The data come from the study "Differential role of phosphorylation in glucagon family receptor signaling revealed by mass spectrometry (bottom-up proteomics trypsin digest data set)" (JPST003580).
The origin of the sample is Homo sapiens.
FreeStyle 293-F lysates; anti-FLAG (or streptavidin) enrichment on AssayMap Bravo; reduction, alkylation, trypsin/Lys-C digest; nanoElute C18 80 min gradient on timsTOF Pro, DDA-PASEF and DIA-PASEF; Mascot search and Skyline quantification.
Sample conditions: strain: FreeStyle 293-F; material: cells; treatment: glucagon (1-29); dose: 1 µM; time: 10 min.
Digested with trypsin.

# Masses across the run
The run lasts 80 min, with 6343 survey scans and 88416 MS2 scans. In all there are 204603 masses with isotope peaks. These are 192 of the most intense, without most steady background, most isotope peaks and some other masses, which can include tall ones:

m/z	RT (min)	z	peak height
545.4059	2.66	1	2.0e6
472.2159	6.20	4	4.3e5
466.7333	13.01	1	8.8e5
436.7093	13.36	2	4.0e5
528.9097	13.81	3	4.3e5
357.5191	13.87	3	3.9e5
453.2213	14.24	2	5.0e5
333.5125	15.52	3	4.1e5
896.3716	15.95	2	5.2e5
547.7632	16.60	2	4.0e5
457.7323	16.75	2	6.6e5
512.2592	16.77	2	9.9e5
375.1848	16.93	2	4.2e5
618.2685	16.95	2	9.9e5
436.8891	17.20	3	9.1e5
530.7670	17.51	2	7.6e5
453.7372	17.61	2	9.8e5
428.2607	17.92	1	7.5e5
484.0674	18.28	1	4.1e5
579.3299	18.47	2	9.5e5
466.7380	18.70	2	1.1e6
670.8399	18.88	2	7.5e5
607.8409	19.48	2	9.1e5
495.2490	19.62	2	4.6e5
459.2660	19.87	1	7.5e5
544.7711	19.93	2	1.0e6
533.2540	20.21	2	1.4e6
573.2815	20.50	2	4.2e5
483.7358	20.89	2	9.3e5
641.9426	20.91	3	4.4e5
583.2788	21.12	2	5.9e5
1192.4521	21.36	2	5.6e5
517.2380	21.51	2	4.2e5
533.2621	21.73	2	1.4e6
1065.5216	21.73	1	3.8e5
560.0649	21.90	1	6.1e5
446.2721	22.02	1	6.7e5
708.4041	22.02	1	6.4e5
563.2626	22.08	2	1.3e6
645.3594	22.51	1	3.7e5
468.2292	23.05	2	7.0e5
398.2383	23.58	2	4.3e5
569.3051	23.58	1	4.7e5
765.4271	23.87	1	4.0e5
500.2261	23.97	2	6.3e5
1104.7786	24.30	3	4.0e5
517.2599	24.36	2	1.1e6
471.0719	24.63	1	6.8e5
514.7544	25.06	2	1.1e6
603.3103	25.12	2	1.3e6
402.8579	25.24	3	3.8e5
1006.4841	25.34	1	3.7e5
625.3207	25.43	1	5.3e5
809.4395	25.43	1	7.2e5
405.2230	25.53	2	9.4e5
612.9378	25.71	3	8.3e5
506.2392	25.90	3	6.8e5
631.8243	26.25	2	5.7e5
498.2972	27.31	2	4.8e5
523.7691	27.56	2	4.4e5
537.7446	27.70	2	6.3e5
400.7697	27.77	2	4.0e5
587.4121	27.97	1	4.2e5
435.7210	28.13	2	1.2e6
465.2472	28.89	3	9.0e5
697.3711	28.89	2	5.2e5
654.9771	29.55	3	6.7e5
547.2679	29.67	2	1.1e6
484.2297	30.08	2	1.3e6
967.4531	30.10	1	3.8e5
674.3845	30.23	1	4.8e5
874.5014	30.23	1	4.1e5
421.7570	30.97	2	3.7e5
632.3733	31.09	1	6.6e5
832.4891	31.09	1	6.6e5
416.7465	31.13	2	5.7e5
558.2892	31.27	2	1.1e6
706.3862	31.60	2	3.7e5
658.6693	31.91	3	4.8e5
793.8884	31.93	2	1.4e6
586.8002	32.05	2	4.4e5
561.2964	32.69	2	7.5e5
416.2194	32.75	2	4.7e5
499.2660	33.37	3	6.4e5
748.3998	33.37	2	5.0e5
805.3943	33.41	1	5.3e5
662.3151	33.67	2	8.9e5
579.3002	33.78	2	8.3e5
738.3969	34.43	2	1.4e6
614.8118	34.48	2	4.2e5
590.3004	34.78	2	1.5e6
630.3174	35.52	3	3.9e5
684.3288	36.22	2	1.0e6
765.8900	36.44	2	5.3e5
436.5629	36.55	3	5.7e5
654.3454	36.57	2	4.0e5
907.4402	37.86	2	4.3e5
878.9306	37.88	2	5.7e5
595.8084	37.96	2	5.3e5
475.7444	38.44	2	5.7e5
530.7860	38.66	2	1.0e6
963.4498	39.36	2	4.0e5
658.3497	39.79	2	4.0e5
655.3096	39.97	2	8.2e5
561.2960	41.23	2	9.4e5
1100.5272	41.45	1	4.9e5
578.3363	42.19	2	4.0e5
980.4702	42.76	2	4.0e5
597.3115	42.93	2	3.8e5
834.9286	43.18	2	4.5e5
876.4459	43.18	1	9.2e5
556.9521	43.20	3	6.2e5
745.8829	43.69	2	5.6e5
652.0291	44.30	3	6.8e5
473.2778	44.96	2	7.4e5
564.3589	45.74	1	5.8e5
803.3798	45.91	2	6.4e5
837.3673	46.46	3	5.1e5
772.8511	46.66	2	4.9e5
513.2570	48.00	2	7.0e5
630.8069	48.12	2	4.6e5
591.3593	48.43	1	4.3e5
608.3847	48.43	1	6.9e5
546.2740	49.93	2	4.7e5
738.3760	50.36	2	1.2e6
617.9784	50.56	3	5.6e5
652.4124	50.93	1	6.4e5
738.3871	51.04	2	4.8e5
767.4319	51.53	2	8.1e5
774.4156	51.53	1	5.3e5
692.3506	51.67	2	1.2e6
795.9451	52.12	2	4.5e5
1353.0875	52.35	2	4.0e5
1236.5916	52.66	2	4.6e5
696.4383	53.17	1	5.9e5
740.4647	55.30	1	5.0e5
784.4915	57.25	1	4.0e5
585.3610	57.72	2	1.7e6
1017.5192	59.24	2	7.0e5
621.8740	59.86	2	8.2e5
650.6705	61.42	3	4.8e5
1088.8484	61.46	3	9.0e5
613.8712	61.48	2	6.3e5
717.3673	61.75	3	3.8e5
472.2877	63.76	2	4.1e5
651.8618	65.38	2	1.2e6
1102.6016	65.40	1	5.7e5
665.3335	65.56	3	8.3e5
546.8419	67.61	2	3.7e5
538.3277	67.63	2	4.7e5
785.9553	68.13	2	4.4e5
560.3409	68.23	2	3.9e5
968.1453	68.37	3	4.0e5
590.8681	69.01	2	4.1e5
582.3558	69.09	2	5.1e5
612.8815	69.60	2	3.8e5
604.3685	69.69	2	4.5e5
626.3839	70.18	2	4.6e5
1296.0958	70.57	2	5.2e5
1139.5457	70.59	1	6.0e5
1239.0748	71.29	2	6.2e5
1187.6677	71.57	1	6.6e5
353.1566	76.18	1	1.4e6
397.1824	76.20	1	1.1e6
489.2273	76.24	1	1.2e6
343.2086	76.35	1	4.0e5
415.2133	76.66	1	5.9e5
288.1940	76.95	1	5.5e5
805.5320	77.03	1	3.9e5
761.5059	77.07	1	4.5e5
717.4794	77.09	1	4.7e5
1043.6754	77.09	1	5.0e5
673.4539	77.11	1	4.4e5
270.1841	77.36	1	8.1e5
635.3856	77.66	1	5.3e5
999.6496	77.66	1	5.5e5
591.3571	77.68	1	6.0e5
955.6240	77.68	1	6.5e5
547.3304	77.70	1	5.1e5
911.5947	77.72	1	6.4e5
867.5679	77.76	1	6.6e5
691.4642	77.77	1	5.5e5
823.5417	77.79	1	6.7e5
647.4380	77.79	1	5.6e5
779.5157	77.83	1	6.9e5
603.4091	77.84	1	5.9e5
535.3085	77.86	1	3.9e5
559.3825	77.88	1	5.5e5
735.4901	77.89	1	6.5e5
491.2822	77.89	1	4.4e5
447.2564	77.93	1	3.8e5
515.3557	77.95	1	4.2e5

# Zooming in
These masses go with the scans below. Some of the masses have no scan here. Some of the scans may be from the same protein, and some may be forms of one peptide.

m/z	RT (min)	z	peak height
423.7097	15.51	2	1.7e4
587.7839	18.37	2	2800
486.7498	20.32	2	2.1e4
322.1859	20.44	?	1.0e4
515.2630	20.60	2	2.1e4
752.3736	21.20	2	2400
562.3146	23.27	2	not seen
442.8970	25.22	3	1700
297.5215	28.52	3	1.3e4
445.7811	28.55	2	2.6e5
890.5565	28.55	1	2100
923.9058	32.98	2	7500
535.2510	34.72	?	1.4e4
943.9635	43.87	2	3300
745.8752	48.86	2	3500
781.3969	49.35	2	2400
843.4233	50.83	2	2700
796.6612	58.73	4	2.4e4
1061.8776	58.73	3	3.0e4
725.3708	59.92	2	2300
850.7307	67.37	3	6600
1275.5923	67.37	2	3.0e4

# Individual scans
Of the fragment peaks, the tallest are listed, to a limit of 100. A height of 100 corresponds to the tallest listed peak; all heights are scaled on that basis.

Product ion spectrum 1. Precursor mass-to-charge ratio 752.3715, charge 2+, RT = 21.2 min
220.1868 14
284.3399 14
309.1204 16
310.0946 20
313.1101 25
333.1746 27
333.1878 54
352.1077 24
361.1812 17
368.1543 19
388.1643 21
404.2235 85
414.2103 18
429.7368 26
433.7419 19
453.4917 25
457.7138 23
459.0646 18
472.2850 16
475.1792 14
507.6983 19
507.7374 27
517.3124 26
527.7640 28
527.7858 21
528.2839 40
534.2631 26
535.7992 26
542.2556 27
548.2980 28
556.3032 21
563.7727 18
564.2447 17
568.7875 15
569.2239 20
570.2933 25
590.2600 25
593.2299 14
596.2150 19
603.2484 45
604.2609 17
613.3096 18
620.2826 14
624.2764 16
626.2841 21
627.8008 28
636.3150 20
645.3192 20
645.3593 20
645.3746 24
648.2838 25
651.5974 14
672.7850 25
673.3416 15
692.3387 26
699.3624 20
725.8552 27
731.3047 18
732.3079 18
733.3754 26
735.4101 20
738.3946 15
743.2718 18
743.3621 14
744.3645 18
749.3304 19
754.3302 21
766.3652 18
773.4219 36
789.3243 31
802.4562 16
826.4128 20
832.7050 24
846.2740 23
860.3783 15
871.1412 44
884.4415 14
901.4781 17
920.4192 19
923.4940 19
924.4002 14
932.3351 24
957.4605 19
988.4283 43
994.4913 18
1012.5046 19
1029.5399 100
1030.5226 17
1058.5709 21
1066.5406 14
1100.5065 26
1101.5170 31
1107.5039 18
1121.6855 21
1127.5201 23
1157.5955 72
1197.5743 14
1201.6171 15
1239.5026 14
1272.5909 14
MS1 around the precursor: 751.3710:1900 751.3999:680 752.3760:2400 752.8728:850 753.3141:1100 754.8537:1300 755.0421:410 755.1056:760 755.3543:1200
Peak annotations: 333.1878 -> y3 +SAR, 404.2235 -> y4 +A, 517.3124 -> y5 +L, 645.3593 -> y6 +Q, 773.4219 -> y7 +Q, 901.4781 -> y8 +Q, 1029.5399 -> y9 +Q, 1157.5955 -> y10 +Q, 603.2484 -> b5, 731.3047 -> b6 +Q, 1100.5065 -> b9 +QQL, 884.4415 -> y8-NH3, 1012.5046 -> y9-NH3, 570.2933 -> y10-H2O^2, 636.3150 -> y11-NH3^2, 743.3621 -> p-H2O^2, 388.1643 -> internal-MQQ, 1101.5170 -> b9 M+1
Rank 1: (+57.02)-ASMQQQQQLASAR [moderate]
Protein: Chromatin target of PRMT1 protein (CHTOP, Q9Y3Y2), if the peptide is right

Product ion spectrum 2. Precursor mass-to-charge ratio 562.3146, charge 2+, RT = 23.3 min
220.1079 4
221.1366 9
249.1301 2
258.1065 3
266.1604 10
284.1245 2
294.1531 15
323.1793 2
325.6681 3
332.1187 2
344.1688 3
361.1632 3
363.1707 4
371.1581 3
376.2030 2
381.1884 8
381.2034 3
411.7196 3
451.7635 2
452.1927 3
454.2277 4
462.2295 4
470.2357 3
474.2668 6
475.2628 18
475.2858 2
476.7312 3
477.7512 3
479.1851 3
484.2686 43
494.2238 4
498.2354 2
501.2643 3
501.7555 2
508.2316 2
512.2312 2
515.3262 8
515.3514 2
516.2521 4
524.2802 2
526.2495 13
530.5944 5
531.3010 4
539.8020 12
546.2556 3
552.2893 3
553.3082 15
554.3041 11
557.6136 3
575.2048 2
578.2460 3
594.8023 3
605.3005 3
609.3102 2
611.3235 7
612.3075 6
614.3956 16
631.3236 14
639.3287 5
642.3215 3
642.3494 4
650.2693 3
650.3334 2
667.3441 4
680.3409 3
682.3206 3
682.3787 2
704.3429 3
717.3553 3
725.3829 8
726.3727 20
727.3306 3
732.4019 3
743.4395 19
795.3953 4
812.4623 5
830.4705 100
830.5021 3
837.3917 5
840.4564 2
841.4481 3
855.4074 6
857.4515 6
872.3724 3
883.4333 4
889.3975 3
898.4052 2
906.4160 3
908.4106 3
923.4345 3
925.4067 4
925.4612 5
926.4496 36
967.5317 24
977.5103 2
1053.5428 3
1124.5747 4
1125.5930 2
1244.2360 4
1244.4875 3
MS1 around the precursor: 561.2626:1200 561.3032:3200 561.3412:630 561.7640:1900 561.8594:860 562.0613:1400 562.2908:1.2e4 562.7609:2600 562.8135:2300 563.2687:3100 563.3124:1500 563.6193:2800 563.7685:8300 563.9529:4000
Peak annotations: 515.3262 -> y4, 614.3956 -> y5 +V, 743.4395 -> y6 +E, 830.4705 -> y7 +S, 967.5317 -> y8 +H, 484.2686 -> y8^2, 294.1531 -> b2 +(+57.02)-VH, 381.1884 -> b3 +S, 475.2628 -> b8^2, 812.4623 -> y7-H2O, 363.1707 -> b3-H2O, 266.1604 -> a2, 553.3082 -> p-H2O^2
Rank 1: (+57.02)-VHSEVVQIR [moderate]
Protein: Ankycorbin (RAI14, Q9P0K7), if the peptide is right

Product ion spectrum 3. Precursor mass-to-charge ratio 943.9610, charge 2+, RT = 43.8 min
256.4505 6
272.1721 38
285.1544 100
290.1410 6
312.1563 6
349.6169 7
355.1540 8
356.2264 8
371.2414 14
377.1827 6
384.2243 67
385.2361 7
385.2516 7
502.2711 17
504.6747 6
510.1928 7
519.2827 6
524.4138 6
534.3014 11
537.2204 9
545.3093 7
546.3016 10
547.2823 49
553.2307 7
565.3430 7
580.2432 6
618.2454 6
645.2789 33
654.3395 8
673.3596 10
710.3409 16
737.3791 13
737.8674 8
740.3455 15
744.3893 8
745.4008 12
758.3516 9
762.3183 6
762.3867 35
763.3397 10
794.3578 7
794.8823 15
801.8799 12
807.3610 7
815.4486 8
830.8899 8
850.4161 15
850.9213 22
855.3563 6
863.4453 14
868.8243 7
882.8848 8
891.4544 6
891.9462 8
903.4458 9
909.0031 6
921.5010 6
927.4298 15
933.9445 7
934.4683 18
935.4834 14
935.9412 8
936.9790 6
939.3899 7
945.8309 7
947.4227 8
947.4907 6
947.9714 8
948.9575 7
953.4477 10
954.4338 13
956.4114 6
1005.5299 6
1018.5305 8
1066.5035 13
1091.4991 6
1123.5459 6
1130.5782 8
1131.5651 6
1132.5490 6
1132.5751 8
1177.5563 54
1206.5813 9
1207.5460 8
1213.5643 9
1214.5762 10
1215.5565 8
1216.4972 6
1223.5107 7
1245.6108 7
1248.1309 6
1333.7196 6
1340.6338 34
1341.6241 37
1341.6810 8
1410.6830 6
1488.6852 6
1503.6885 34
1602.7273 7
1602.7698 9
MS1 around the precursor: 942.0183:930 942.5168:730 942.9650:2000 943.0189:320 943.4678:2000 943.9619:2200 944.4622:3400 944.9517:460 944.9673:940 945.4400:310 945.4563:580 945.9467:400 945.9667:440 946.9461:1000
Peak annotations: 272.1721 -> y2 +PR, 371.2414 -> y3 +V, 534.3014 -> y4 +Y, 762.3867 -> y7 +GGN, 863.4453 -> y8 +T, 934.4683 -> y9 +A, 1177.5563 -> y11 +NE, 1340.6338 -> y12 +Y, 1503.6885 -> y13 +Y, 1602.7698 -> y14 +V, 801.8799 -> y14^2, 285.1544 -> b2 +(+57.02)-IN, 384.2243 -> b3 +V, 547.2823 -> b4 +Y, 710.3409 -> b5 +Y, 953.4477 -> b7 +NE, 807.3610 -> b6-NH3, 356.2264 -> a3, 377.1827 -> internal-NVY
Rank 1: (+57.02)-INVYYNEATGGNYVPR [moderate]
Protein: Tubulin beta-4A chain (TUBB4A, P04350), if the peptide is right

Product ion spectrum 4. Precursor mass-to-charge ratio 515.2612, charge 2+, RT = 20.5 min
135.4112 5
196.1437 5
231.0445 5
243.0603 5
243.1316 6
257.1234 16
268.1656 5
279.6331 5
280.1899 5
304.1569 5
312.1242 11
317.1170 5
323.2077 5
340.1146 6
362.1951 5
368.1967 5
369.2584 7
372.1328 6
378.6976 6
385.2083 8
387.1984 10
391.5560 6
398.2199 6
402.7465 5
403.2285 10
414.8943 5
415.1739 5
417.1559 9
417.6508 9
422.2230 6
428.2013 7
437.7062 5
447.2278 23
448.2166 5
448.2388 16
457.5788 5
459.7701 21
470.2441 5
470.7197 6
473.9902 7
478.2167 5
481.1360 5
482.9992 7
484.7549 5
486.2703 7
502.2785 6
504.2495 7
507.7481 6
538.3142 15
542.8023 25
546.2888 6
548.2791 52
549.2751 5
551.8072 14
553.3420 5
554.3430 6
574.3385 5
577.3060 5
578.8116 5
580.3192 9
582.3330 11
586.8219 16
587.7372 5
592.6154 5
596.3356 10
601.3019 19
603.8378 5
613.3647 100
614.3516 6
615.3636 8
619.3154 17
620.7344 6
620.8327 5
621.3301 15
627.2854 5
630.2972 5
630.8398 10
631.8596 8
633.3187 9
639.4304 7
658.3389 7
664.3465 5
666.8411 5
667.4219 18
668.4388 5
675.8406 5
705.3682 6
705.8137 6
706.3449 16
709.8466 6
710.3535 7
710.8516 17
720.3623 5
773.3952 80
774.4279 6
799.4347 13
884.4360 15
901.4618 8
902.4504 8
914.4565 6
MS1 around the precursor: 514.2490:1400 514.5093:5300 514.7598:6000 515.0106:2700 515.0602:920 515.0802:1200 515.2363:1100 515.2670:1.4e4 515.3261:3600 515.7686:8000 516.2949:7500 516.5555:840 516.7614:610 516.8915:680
Peak annotations: 304.1569 -> y2 +ER, 403.2285 -> y3 +V, 613.3647 -> y5 +PI, 773.3952 -> y6 +C(+57.02), 387.1984 -> y6^2, 901.4618 -> y7 +Q, 257.1234 -> b2 +(+57.02)-AQ, 417.1559 -> b3 +C(+57.02), 627.2854 -> b5 +PI, 596.3356 -> y5-NH3, 884.4360 -> y7-NH3, 470.2441 -> internal-C(+57.02)PIV
Rank 1: (+57.02)-AQC(+57.02)PIVER [strong]
Protein: Small ribosomal subunit protein uS7 (RPS5, P46782)

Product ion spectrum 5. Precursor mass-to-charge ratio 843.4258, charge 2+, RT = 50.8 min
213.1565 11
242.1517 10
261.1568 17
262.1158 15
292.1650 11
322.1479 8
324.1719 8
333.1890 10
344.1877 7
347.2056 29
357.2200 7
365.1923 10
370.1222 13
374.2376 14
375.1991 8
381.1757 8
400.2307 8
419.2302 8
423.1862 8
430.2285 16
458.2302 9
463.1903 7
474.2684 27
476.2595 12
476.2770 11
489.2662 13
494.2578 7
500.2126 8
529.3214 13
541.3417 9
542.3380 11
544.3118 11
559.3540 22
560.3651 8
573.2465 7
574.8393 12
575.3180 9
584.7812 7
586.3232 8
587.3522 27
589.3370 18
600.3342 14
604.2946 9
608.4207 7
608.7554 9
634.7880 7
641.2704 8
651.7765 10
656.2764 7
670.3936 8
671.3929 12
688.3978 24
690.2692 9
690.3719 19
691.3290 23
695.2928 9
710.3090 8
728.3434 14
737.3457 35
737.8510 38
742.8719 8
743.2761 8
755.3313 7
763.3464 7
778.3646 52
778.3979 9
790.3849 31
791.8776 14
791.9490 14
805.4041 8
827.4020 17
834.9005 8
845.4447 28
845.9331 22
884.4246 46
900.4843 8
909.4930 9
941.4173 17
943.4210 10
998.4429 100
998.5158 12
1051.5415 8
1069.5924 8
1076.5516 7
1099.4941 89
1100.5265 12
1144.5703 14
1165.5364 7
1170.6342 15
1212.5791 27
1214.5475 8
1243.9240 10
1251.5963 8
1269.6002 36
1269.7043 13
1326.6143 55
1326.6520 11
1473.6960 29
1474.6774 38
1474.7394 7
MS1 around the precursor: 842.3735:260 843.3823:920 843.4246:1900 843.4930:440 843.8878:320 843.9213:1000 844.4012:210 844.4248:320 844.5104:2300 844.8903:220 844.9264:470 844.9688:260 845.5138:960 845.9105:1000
Peak annotations: 261.1568 -> y2 +NK, 374.2376 -> y3 +I, 489.2662 -> y4 +D, 604.2946 -> y5 +D, 691.3290 -> y6 +S, 778.3646 -> y7 +S, 941.4173 -> y8 +Y, 998.4429 -> y9 +G, 1099.4941 -> y10 +T, 1212.5791 -> y11 +L, 1269.6002 -> y12 +G, 1326.6143 -> y13 +G, 1473.6960 -> y14 +F, 737.3457 -> y14^2, 213.1565 -> b2 +VI, 474.2684 -> b5 +FGG, 587.3522 -> b6 +L, 688.3978 -> b7 +T, 357.2200 -> y3-NH3, 1251.5963 -> y12-H2O, 728.3434 -> y14-H2O^2, 670.3936 -> b7-H2O, 834.9005 -> p-NH3^2, 737.8510 -> y14^2 M+1
Rank 1: VIFGGLTGYSSDDINK [very strong]
Protein: Dolichyl-diphosphooligosaccharide--protein glycosyltransferase subunit STT3A (STT3A, P46977)

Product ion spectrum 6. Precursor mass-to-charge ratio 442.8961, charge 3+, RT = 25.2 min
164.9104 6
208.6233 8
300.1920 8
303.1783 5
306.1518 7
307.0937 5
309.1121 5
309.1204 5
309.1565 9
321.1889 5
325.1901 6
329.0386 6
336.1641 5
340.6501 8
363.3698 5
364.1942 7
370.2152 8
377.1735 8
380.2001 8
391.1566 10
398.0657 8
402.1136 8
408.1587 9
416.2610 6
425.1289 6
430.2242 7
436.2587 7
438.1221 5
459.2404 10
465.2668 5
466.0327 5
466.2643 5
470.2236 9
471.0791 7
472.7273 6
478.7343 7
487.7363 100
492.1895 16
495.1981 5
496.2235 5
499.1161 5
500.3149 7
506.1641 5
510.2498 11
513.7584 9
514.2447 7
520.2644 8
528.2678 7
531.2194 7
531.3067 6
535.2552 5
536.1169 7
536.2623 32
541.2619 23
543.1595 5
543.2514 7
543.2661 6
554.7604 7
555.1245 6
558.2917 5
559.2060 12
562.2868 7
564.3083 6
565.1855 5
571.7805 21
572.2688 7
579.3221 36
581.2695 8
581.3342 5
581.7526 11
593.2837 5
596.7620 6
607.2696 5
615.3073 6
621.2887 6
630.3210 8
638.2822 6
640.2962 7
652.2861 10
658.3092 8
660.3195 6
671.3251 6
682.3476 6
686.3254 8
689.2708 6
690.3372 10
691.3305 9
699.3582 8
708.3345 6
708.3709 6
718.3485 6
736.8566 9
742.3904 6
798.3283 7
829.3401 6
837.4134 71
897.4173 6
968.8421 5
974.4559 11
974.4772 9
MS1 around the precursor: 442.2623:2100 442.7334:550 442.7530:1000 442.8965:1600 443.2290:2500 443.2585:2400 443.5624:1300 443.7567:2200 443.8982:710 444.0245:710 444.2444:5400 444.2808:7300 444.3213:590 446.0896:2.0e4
Peak annotations: 303.1783 -> y2 +QR, 416.2610 -> y3 +I, 579.3221 -> y4 +Y, 708.3709 -> y5 +E, 837.4134 -> y6 +E, 974.4772 -> y7 +H, 487.7363 -> y7^2, 536.2623 -> y8^2 +P, 571.7805 -> y9^2 +A, 691.3305 -> y5-NH3, 478.7343 -> y7-H2O^2
Rank 1: ALAPHEEYIQR [very strong]
Protein: Protein O-mannosyl-transferase TMTC3 (TMTC3, Q6ZXV5)

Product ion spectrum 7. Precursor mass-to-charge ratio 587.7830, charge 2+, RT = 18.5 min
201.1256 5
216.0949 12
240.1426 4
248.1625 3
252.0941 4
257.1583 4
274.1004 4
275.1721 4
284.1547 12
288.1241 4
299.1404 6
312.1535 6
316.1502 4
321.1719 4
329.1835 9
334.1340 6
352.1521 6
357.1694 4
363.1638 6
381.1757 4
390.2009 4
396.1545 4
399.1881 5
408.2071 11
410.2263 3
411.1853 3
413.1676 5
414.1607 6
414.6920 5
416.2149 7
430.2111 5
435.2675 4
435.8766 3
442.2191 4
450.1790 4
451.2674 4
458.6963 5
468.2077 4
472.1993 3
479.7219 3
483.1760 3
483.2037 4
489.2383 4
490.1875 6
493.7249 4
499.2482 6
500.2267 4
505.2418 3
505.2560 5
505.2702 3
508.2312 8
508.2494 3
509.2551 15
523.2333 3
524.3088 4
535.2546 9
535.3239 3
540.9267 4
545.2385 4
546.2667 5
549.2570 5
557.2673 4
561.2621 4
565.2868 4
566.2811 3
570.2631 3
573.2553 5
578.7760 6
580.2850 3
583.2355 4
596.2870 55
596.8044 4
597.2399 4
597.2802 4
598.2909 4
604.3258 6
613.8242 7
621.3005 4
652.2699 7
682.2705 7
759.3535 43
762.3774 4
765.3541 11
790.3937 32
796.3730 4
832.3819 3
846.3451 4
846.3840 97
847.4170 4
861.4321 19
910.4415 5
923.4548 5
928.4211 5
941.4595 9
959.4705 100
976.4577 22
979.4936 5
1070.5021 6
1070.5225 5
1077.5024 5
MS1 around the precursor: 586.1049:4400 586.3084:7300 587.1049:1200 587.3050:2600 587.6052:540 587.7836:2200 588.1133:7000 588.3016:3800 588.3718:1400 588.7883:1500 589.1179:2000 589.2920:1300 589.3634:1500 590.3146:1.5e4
Peak annotations: 321.1719 -> y3 +SSK, 408.2071 -> y4 +S, 509.2551 -> y5 +T, 596.2870 -> y6 +S, 759.3535 -> y7 +Y, 846.3840 -> y8 +S, 959.4705 -> y9 +L, 216.0949 -> b2 +SQ, 329.1835 -> b3 +L, 416.2149 -> b4 +S, 390.2009 -> y4-H2O, 414.6920 -> y8-H2O^2, 941.4595 -> y9-H2O, 1070.5021 -> y10-NH3, 535.2546 -> y10-H2O^2, 312.1535 -> b3-NH3, 399.1881 -> b4-NH3, 561.2621 -> b5-H2O, 578.7760 -> p-H2O^2, 352.1521 -> internal-YST
Rank 1: SQLSYSTSSSK [very strong]
Protein: Ankycorbin (RAI14, Q9P0K7)

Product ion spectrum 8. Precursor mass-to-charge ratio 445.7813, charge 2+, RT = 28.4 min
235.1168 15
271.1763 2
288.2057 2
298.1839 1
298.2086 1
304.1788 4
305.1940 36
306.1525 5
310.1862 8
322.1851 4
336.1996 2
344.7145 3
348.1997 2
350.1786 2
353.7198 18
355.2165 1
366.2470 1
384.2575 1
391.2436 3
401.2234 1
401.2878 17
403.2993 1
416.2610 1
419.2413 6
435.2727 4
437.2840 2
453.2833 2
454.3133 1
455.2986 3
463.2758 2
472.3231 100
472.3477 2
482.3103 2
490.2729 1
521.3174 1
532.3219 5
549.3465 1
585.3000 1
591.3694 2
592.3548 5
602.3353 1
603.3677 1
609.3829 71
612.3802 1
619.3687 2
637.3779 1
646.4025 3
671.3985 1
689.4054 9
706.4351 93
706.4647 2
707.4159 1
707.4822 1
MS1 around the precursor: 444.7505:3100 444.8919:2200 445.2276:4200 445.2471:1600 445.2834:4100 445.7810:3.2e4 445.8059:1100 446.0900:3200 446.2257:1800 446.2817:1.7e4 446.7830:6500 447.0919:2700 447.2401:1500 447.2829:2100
Peak annotations: 288.2057 -> y2 +LR, 401.2878 -> y3 +I, 472.3231 -> y4 +A, 609.3829 -> y5 +H, 305.1940 -> y5^2, 706.4351 -> y6 +P, 353.7198 -> y6^2, 419.2413 -> b4, 490.2729 -> b5 +A, 603.3677 -> b6 +I, 271.1763 -> y2-NH3, 384.2575 -> y3-NH3, 454.3133 -> y4-H2O, 455.2986 -> y4-NH3, 592.3548 -> y5-NH3, 689.4054 -> y6-NH3, 401.2234 -> b4-H2O, 391.2436 -> a4, 235.1168 -> internal-PH, 322.1851 -> internal-HAI, 348.1997 -> internal-LPH, 435.2727 -> internal-HAIL, 532.3219 -> internal-PHAIL
Rank 1: ALPHAILR [very strong]
Protein: Actin, cytoplasmic 2 (ACTG1, P63261) (or a close relative)

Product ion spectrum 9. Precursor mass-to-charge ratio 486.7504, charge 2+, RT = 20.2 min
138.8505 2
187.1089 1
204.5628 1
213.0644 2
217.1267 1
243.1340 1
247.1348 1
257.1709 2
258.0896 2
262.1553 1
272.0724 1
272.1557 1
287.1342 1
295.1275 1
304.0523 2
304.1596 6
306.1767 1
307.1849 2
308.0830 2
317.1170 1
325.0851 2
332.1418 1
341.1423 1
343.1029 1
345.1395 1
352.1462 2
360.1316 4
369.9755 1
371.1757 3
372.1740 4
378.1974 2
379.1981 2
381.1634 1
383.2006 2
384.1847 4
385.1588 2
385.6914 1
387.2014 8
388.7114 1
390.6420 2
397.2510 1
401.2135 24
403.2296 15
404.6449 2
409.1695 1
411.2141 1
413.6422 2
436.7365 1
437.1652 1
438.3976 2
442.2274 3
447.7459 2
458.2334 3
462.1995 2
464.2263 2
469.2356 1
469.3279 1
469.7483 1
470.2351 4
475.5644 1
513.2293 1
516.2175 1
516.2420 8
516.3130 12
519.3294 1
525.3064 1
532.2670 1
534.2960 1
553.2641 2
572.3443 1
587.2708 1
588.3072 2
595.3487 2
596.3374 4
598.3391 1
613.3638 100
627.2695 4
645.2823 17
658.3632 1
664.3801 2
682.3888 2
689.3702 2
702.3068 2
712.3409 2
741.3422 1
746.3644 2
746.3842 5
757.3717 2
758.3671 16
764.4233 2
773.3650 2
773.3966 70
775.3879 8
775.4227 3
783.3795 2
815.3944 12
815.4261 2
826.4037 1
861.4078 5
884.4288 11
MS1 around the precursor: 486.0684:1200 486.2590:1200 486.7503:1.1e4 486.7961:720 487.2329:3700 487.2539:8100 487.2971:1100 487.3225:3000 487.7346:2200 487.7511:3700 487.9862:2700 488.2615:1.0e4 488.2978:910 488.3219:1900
Against scan 4, this peptide measures about 57.02 Da lighter. Shared peaks include scan 4's y2, y3, y5, y6 and y6^2. Shifted by that mass: that scan's b3 to 360.1316.
Peak annotations: 304.1596 -> y2 +ER, 403.2296 -> y3 +V, 516.3130 -> y4 +I, 613.3638 -> y5 +P, 307.1849 -> y5^2, 773.3966 -> y6 +C(+57.02), 387.2014 -> y6^2, 360.1316 -> b3 +AQC(+57.02), 287.1342 -> y2-NH3, 595.3487 -> y5-H2O, 596.3374 -> y5-NH3, 378.1974 -> y6-H2O^2, 884.4288 -> y7-NH3, 442.2274 -> y7-H2O^2, 343.1029 -> b3-NH3, 332.1418 -> a3, 258.0896 -> internal-C(+57.02)P, 371.1757 -> internal-C(+57.02)PI
Rank 1: AQC(+57.02)PIVER [very strong]
Protein: Small ribosomal subunit protein uS7 (RPS5, P46782)

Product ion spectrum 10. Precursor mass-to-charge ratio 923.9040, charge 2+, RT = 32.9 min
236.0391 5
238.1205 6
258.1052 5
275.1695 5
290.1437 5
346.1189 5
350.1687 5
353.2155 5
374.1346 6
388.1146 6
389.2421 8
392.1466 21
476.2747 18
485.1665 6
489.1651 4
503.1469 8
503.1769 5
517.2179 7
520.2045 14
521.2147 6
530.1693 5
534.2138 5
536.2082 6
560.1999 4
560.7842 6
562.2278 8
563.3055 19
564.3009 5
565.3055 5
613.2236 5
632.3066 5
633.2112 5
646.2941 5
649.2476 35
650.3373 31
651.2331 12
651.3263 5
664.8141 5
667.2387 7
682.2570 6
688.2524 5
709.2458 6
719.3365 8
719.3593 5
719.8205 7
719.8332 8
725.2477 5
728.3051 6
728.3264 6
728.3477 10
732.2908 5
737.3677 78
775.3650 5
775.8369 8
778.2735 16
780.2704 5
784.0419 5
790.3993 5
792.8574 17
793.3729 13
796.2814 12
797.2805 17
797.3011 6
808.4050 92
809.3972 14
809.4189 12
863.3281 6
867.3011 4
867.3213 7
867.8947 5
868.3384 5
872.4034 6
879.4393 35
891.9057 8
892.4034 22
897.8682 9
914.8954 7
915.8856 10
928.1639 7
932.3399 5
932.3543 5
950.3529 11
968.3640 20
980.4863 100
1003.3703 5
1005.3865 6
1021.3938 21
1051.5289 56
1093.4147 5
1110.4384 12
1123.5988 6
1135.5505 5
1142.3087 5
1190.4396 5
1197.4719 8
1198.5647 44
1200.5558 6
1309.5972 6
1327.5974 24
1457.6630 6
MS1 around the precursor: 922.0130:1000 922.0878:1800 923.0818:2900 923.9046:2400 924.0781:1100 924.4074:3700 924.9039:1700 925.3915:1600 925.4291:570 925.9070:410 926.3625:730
Peak annotations: 389.2421 -> y3 +LEK, 476.2747 -> y4 +S, 563.3055 -> y5 +S, 650.3373 -> y6 +S, 737.3677 -> y7 +S, 808.4050 -> y8 +A, 879.4393 -> y9 +A, 980.4863 -> y10 +T, 1051.5289 -> y11 +A, 1198.5647 -> y12 +M(+15.99), 1327.5974 -> y13 +E, 728.3264 -> y14^2 +Q, 792.8574 -> y15^2 +E, 392.1466 -> b3 +DFE, 520.2045 -> b4 +Q, 649.2476 -> b5 +E, 796.2814 -> b6 +M(+15.99), 867.3213 -> b7 +A, 968.3640 -> b8 +T, 1110.4384 -> b10 +AA, 1197.4719 -> b11 +S, 719.3593 -> y7-H2O, 790.3993 -> y8-H2O, 1309.5972 -> y13-H2O, 719.3365 -> y14-H2O^2, 719.8205 -> y14-NH3^2, 374.1346 -> b3-H2O, 503.1769 -> b4-NH3, 778.2735 -> b6-H2O, 950.3529 -> b8-H2O, 1021.3938 -> b9-H2O, 1093.4147 -> b10-NH3, 891.9057 -> p-CH4SO^2, 914.8954 -> p-H2O^2, 719.8332 -> y14-H2O^2 M+1
Rank 1: DFEQEM(+15.99)ATAASSSSLEK [very strong]
Protein: Actin, cytoplasmic 2 (ACTG1, P63261) (or a close relative)

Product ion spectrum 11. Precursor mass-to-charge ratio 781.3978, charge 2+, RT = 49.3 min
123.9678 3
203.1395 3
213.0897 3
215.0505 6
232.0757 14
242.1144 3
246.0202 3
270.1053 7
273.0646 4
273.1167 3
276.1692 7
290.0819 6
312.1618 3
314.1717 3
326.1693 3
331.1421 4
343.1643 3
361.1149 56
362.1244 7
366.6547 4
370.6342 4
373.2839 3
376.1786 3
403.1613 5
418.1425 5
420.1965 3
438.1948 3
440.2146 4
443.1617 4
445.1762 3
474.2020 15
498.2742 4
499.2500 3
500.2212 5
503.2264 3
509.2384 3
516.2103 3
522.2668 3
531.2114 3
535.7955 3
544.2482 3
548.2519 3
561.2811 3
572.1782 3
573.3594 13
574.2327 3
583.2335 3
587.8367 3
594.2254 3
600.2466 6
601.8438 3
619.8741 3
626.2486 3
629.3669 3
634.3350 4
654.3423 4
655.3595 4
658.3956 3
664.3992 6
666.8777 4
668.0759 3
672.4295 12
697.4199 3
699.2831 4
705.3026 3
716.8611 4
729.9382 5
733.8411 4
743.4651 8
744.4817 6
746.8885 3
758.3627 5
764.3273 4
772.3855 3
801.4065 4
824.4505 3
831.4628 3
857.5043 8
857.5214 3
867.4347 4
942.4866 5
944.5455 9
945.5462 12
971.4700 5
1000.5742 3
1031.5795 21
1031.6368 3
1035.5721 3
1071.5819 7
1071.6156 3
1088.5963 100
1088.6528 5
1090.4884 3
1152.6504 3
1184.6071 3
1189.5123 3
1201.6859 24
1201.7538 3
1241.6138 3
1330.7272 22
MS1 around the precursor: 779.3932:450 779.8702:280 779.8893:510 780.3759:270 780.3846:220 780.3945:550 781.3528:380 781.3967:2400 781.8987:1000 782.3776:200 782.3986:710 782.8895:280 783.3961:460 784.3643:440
Peak annotations: 373.2839 -> y3 +LIK, 573.3594 -> y5 +EA, 672.4295 -> y6 +V, 743.4651 -> y7 +A, 857.5043 -> y8 +N, 944.5455 -> y9 +S, 1031.5795 -> y10 +S, 1088.5963 -> y11 +G, 1201.6859 -> y12 +I, 1330.7272 -> y13 +E, 232.0757 -> b2 +AC(+57.02), 361.1149 -> b3 +E, 474.2020 -> b4 +I, 1189.5123 -> b12, 1071.5819 -> y11-NH3, 535.7955 -> y11-H2O^2, 600.2466 -> b6-H2O, 772.3855 -> p-H2O^2, 290.0819 -> internal-C(+57.02)E, 314.1717 -> internal-EAL
Rank 1: AC(+57.02)EIGSSNAVEALIK [very strong]
Protein: Ankycorbin (RAI14, Q9P0K7)

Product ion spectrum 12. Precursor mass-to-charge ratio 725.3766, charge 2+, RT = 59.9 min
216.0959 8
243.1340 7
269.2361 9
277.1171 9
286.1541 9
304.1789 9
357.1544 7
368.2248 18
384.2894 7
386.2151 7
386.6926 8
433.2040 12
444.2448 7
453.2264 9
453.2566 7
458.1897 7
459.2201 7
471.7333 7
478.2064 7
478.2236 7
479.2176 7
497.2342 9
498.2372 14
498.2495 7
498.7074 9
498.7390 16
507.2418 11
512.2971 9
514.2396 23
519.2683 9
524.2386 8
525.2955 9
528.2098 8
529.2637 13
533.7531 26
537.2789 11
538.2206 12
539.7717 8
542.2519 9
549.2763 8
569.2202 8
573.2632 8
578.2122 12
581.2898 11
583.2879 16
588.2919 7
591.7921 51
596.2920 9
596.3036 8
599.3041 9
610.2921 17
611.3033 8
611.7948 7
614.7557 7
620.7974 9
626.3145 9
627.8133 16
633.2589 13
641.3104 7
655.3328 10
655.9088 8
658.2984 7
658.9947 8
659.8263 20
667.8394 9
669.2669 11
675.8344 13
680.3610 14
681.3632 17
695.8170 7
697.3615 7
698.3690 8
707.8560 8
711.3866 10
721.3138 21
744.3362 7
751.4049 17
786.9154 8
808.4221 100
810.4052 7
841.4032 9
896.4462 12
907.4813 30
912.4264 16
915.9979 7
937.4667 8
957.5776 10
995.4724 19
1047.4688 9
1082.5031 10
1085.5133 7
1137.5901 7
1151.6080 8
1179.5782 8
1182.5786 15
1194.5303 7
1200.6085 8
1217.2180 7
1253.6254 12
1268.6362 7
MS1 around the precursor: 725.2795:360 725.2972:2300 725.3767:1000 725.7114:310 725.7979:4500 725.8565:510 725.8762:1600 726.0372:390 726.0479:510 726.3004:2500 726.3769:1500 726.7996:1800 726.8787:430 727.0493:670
Peak annotations: 368.2248 -> y3 +HVL, 1085.5133 -> y9, 1182.5786 -> y10 +P, 591.7921 -> y10^2, 1253.6254 -> y11 +A, 675.8344 -> y12^2 +P, 1082.5031 -> b10, 610.2921 -> b11^2 +H, 659.8263 -> b12^2 +V
Rank 1: VPAPSIEDIC(+57.02)HVL [strong]
Protein: Replication factor C subunit 3 (RFC3, P40938)

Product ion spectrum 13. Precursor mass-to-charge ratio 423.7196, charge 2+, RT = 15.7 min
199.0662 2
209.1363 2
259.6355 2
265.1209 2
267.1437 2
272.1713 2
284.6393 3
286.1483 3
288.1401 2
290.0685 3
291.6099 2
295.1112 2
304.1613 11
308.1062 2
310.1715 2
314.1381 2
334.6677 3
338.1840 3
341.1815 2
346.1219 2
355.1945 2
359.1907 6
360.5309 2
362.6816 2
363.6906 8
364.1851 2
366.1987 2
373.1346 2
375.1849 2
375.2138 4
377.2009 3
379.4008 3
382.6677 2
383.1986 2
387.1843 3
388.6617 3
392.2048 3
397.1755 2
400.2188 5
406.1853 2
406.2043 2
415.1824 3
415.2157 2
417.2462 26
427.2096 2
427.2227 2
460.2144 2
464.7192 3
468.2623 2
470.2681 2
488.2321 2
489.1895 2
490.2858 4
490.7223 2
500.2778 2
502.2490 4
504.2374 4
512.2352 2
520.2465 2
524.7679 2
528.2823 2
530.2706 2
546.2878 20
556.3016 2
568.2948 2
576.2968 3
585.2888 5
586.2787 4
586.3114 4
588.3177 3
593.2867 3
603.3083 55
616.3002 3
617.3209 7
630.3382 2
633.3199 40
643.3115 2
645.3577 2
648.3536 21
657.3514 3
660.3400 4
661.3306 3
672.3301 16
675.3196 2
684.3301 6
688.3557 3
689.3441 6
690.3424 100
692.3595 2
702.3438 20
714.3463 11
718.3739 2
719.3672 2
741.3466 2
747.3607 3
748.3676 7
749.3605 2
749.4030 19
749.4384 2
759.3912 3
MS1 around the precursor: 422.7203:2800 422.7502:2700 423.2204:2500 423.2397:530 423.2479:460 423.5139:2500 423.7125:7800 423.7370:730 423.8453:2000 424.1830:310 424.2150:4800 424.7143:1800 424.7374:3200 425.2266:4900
Peak annotations: 304.1613 -> y2 +ER, 417.2462 -> y3 +I, 546.2878 -> y4 +E, 633.3199 -> y5 +S, 690.3424 -> y6 +G, 286.1483 -> y2-H2O, 400.2188 -> y3-NH3, 528.2823 -> y4-H2O, 616.3002 -> y5-NH3, 387.1843 -> internal-GSEI
Rank 1: (+57.02)-VGSEIER [moderate]
Protein: Heterogeneous nuclear ribonucleoprotein M (HNRNPM, P52272), if the peptide is right

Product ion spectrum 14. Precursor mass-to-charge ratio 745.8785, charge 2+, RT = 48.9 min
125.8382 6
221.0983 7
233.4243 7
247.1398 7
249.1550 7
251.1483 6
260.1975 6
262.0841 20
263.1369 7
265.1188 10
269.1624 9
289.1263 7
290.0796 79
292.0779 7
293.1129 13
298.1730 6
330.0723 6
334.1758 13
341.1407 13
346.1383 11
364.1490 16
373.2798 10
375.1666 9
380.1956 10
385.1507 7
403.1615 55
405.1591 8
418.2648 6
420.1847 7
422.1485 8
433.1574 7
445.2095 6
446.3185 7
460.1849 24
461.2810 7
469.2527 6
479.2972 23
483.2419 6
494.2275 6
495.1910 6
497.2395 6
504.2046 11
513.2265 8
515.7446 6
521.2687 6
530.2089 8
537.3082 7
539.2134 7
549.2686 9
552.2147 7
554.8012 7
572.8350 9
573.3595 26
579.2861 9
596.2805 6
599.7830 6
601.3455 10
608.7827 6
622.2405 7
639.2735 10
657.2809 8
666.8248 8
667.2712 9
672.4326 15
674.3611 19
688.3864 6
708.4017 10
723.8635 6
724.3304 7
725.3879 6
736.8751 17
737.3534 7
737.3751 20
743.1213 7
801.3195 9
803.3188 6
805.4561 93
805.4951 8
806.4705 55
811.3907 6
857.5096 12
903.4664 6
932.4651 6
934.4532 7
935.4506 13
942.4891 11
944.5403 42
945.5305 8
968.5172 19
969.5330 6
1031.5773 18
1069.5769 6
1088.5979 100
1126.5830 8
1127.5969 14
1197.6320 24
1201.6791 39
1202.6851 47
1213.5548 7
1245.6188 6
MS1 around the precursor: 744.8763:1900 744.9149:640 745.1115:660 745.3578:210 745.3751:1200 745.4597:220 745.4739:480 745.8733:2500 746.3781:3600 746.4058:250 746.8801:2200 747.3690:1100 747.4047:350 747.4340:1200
Against scan 11, the neutral mass is about 71.04 Da lighter. Shared peaks include scan 11's y3, y5, y6, y8, y9, y10, y11 and y12. Shifted by that mass: scan 11's b3 to 290.0796 (b2 here), b4 to 403.1615 (b3 here).
Peak annotations: 260.1975 -> y2 +IK, 373.2798 -> y3 +L, 573.3595 -> y5 +EA, 672.4326 -> y6 +V, 857.5096 -> y8 +NA, 944.5403 -> y9 +S, 1031.5773 -> y10 +S, 1088.5979 -> y11 +G, 1201.6791 -> y12 +I, 601.3455 -> y12^2, 290.0796 -> b2 +C(+57.02)E, 403.1615 -> b3 +I, 460.1849 -> b4 +G, 385.1507 -> b3-H2O, 801.3195 -> b8-H2O, 1213.5548 -> b12-H2O, 262.0841 -> a2, 375.1666 -> a3, 736.8751 -> p-H2O^2, 737.3751 -> p-NH3^2, 346.1383 -> internal-GSSN, 1202.6851 -> y12 M+1
Rank 1: C(+57.02)EIGSSNAVEALIK [very strong]
Protein: Ankycorbin (RAI14, Q9P0K7)

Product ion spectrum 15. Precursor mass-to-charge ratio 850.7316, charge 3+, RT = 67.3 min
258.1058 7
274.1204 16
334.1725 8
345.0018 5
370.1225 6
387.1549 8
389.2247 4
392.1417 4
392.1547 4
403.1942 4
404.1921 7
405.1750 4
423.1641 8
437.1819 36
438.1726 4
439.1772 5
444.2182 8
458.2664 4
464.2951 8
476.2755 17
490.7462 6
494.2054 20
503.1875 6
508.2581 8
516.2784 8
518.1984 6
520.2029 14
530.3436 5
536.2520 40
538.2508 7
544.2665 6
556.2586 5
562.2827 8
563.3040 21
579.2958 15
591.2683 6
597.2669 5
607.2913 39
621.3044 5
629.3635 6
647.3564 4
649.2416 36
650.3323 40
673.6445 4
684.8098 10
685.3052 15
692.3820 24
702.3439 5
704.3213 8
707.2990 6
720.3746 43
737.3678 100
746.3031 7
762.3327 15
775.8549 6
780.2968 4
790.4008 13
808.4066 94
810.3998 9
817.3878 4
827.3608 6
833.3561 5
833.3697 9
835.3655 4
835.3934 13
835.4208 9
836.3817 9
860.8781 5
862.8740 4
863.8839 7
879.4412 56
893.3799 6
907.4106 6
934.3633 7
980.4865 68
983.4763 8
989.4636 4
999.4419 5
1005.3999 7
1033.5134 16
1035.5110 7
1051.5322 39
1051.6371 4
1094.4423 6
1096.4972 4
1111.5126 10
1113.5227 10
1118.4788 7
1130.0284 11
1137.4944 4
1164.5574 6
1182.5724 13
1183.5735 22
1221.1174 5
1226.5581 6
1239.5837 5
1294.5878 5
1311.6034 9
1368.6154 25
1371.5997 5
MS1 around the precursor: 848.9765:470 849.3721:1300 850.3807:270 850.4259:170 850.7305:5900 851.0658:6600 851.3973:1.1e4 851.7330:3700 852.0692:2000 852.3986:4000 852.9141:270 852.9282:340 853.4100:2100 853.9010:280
Compared with scan 10, this peptide measures about 703.38 Da heavier. The peaks in common include that scan's y4, y5, y6, y7, y8, y9, y10 and y11.
Peak annotations: 476.2755 -> y4, 563.3040 -> y5 +S, 650.3323 -> y6 +S, 737.3678 -> y7 +S, 808.4066 -> y8 +A, 879.4412 -> y9 +A, 980.4865 -> y10 +T, 490.7462 -> y10^2, 1051.5322 -> y11 +A, 1182.5724 -> y12 +M, 1311.6034 -> y13 +E, 274.1204 -> b2 +LC(+57.02), 437.1819 -> b3 +Y, 536.2520 -> b4 +V, 607.2913 -> b5 +A, 720.3746 -> b6 +L, 835.3934 -> b7 +D, 1111.5126 -> b9 +FE, 1239.5837 -> b10 +Q, 1368.6154 -> b11 +E, 458.2664 -> y4-H2O, 790.4008 -> y8-H2O, 1033.5134 -> y11-H2O, 1164.5574 -> y12-H2O, 1294.5878 -> y13-NH3, 775.8549 -> y15-H2O^2, 907.4106 -> y17-NH3^2, 999.4419 -> y19-NH3^2, 1130.0284 -> y21-H2O^2, 817.3878 -> b7-H2O, 508.2581 -> a4, 579.2958 -> a5, 692.3820 -> a6, 405.1750 -> internal-FEQ, 494.2054 -> internal-C(+57.02)YVA, 520.2029 -> internal-DFEQ
Rank 1: LC(+57.02)YVALDFEQEMATAASSSSLEK [very strong]
Protein: Actin, cytoplasmic 2 (ACTG1, P63261) (or a close relative)

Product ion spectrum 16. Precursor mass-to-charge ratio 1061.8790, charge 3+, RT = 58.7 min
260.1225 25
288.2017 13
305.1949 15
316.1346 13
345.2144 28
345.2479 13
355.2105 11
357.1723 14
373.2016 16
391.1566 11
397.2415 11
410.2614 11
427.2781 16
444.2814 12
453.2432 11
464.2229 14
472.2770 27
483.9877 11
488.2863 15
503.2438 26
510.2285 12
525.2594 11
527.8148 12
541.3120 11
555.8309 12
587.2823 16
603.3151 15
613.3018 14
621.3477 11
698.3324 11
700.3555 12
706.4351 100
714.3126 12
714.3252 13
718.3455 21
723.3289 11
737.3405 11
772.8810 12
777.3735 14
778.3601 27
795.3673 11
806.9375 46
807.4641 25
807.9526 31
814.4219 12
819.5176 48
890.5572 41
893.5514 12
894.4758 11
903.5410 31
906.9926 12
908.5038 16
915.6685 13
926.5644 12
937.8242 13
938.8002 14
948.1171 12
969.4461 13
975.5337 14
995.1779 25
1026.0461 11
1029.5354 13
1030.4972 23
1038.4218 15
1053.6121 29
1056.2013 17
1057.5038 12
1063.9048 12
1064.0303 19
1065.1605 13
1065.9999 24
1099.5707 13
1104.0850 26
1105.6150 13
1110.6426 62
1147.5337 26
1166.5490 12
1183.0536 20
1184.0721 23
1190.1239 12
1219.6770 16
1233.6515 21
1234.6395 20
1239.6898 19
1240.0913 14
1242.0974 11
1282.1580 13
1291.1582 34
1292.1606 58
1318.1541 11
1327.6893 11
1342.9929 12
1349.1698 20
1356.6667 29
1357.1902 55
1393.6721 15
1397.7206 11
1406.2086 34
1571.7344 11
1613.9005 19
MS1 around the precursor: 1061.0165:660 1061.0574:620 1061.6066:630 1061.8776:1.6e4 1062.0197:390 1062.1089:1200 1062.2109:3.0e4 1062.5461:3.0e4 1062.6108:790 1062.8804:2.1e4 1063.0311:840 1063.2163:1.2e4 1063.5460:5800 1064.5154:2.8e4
Relative to scan 8, the neutral mass is about 2293.07 Da heavier. Recurring here: scan 8's y2, y5^2 and y6.
Peak annotations: 288.2017 -> y2 +LR, 305.1949 -> y5^2 +HAI, 706.4351 -> y6 +P, 819.5176 -> y7 +L, 410.2614 -> y7^2, 890.5572 -> y8 +A, 1053.6121 -> y9 +Y, 1110.6426 -> y10 +G, 555.8309 -> y10^2, 1239.6898 -> y11 +E, 806.9375 -> y14^2 +PIY, 906.9926 -> y16^2 +TV, 975.5337 -> y17^2 +H, 1026.0461 -> y18^2 +T, 1104.0850 -> y20^2 +GV, 1190.1239 -> y22^2 +GD, 1233.6515 -> y23^2 +S, 1291.1582 -> y24^2 +D, 1406.2086 -> y26^2 +VM, 260.1225 -> b3 +TTG, 373.2016 -> b4 +I, 472.2770 -> b5 +V, 603.3151 -> b6 +M, 718.3455 -> b7 +D, 1571.7344 -> b16, 1065.9999 -> b21^2, 1147.5337 -> b22^2 +Y, 1183.0536 -> b23^2 +A, 1356.6667 -> b26^2 +LPH, 345.2144 -> y6-NH3^2, 1282.1580 -> y24-H2O^2, 1397.7206 -> y26-NH3^2, 777.3735 -> b16-H2O^2, 444.2814 -> a5, 1056.2013 -> p-NH3^3, 723.3289 -> internal-PIYEGY
Rank 1: TTGIVMDSGDGVTHTVPIYEGYALPHAILR [very strong]
Protein: Actin, cytoplasmic 2 (ACTG1, P63261) (or a close relative)

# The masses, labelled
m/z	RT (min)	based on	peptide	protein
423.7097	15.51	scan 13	(+57.02)-VGSEIER (uncertain)	HNRNPM, if the peptide is right
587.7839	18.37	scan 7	SQLSYSTSSSK	RAI14
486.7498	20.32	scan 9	AQC(+57.02)PIVER	RPS5
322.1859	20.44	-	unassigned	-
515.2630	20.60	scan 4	(+57.02)-AQC(+57.02)PIVER	RPS5
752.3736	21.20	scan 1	(+57.02)-ASMQQQQQLASAR (uncertain)	CHTOP, if the peptide is right
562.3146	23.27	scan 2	(+57.02)-VHSEVVQIR (uncertain)	RAI14, if the peptide is right
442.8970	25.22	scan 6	ALAPHEEYIQR	TMTC3
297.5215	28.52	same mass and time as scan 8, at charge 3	ALPHAILR	ACTG1 (or a close relative)
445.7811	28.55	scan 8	ALPHAILR	ACTG1 (or a close relative)
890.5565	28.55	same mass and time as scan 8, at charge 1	ALPHAILR	ACTG1 (or a close relative)
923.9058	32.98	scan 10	DFEQEM(+15.99)ATAASSSSLEK	ACTG1 (or a close relative)
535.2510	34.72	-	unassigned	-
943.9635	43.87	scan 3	(+57.02)-INVYYNEATGGNYVPR (uncertain)	TUBB4A, if the peptide is right
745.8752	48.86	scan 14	C(+57.02)EIGSSNAVEALIK	RAI14
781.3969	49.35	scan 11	AC(+57.02)EIGSSNAVEALIK	RAI14
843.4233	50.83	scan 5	VIFGGLTGYSSDDINK	STT3A
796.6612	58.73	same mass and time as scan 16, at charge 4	TTGIVMDSGDGVTHTVPIYEGYALPHAILR	ACTG1 (or a close relative)
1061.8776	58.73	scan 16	TTGIVMDSGDGVTHTVPIYEGYALPHAILR	ACTG1 (or a close relative)
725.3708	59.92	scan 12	VPAPSIEDIC(+57.02)HVL	RFC3
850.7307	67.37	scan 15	LC(+57.02)YVALDFEQEMATAASSSSLEK	ACTG1 (or a close relative)
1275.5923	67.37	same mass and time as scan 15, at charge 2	LC(+57.02)YVALDFEQEMATAASSSSLEK	ACTG1 (or a close relative)

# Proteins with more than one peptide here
- Scans 7, 11 and 14: 3 peptides of Ankycorbin (RAI14, Q9P0K7). These scans cover residues 192-206 and 902-912 of its 980 residues. Scan 2 may belong here too.
- Scans 8, 10, 15 and 16: 4 peptides of Actin, cytoplasmic 2 (ACTG1, P63261). These scans cover residues 148-177 and 216-238 of its 375 residues. Each could also come from a close relative.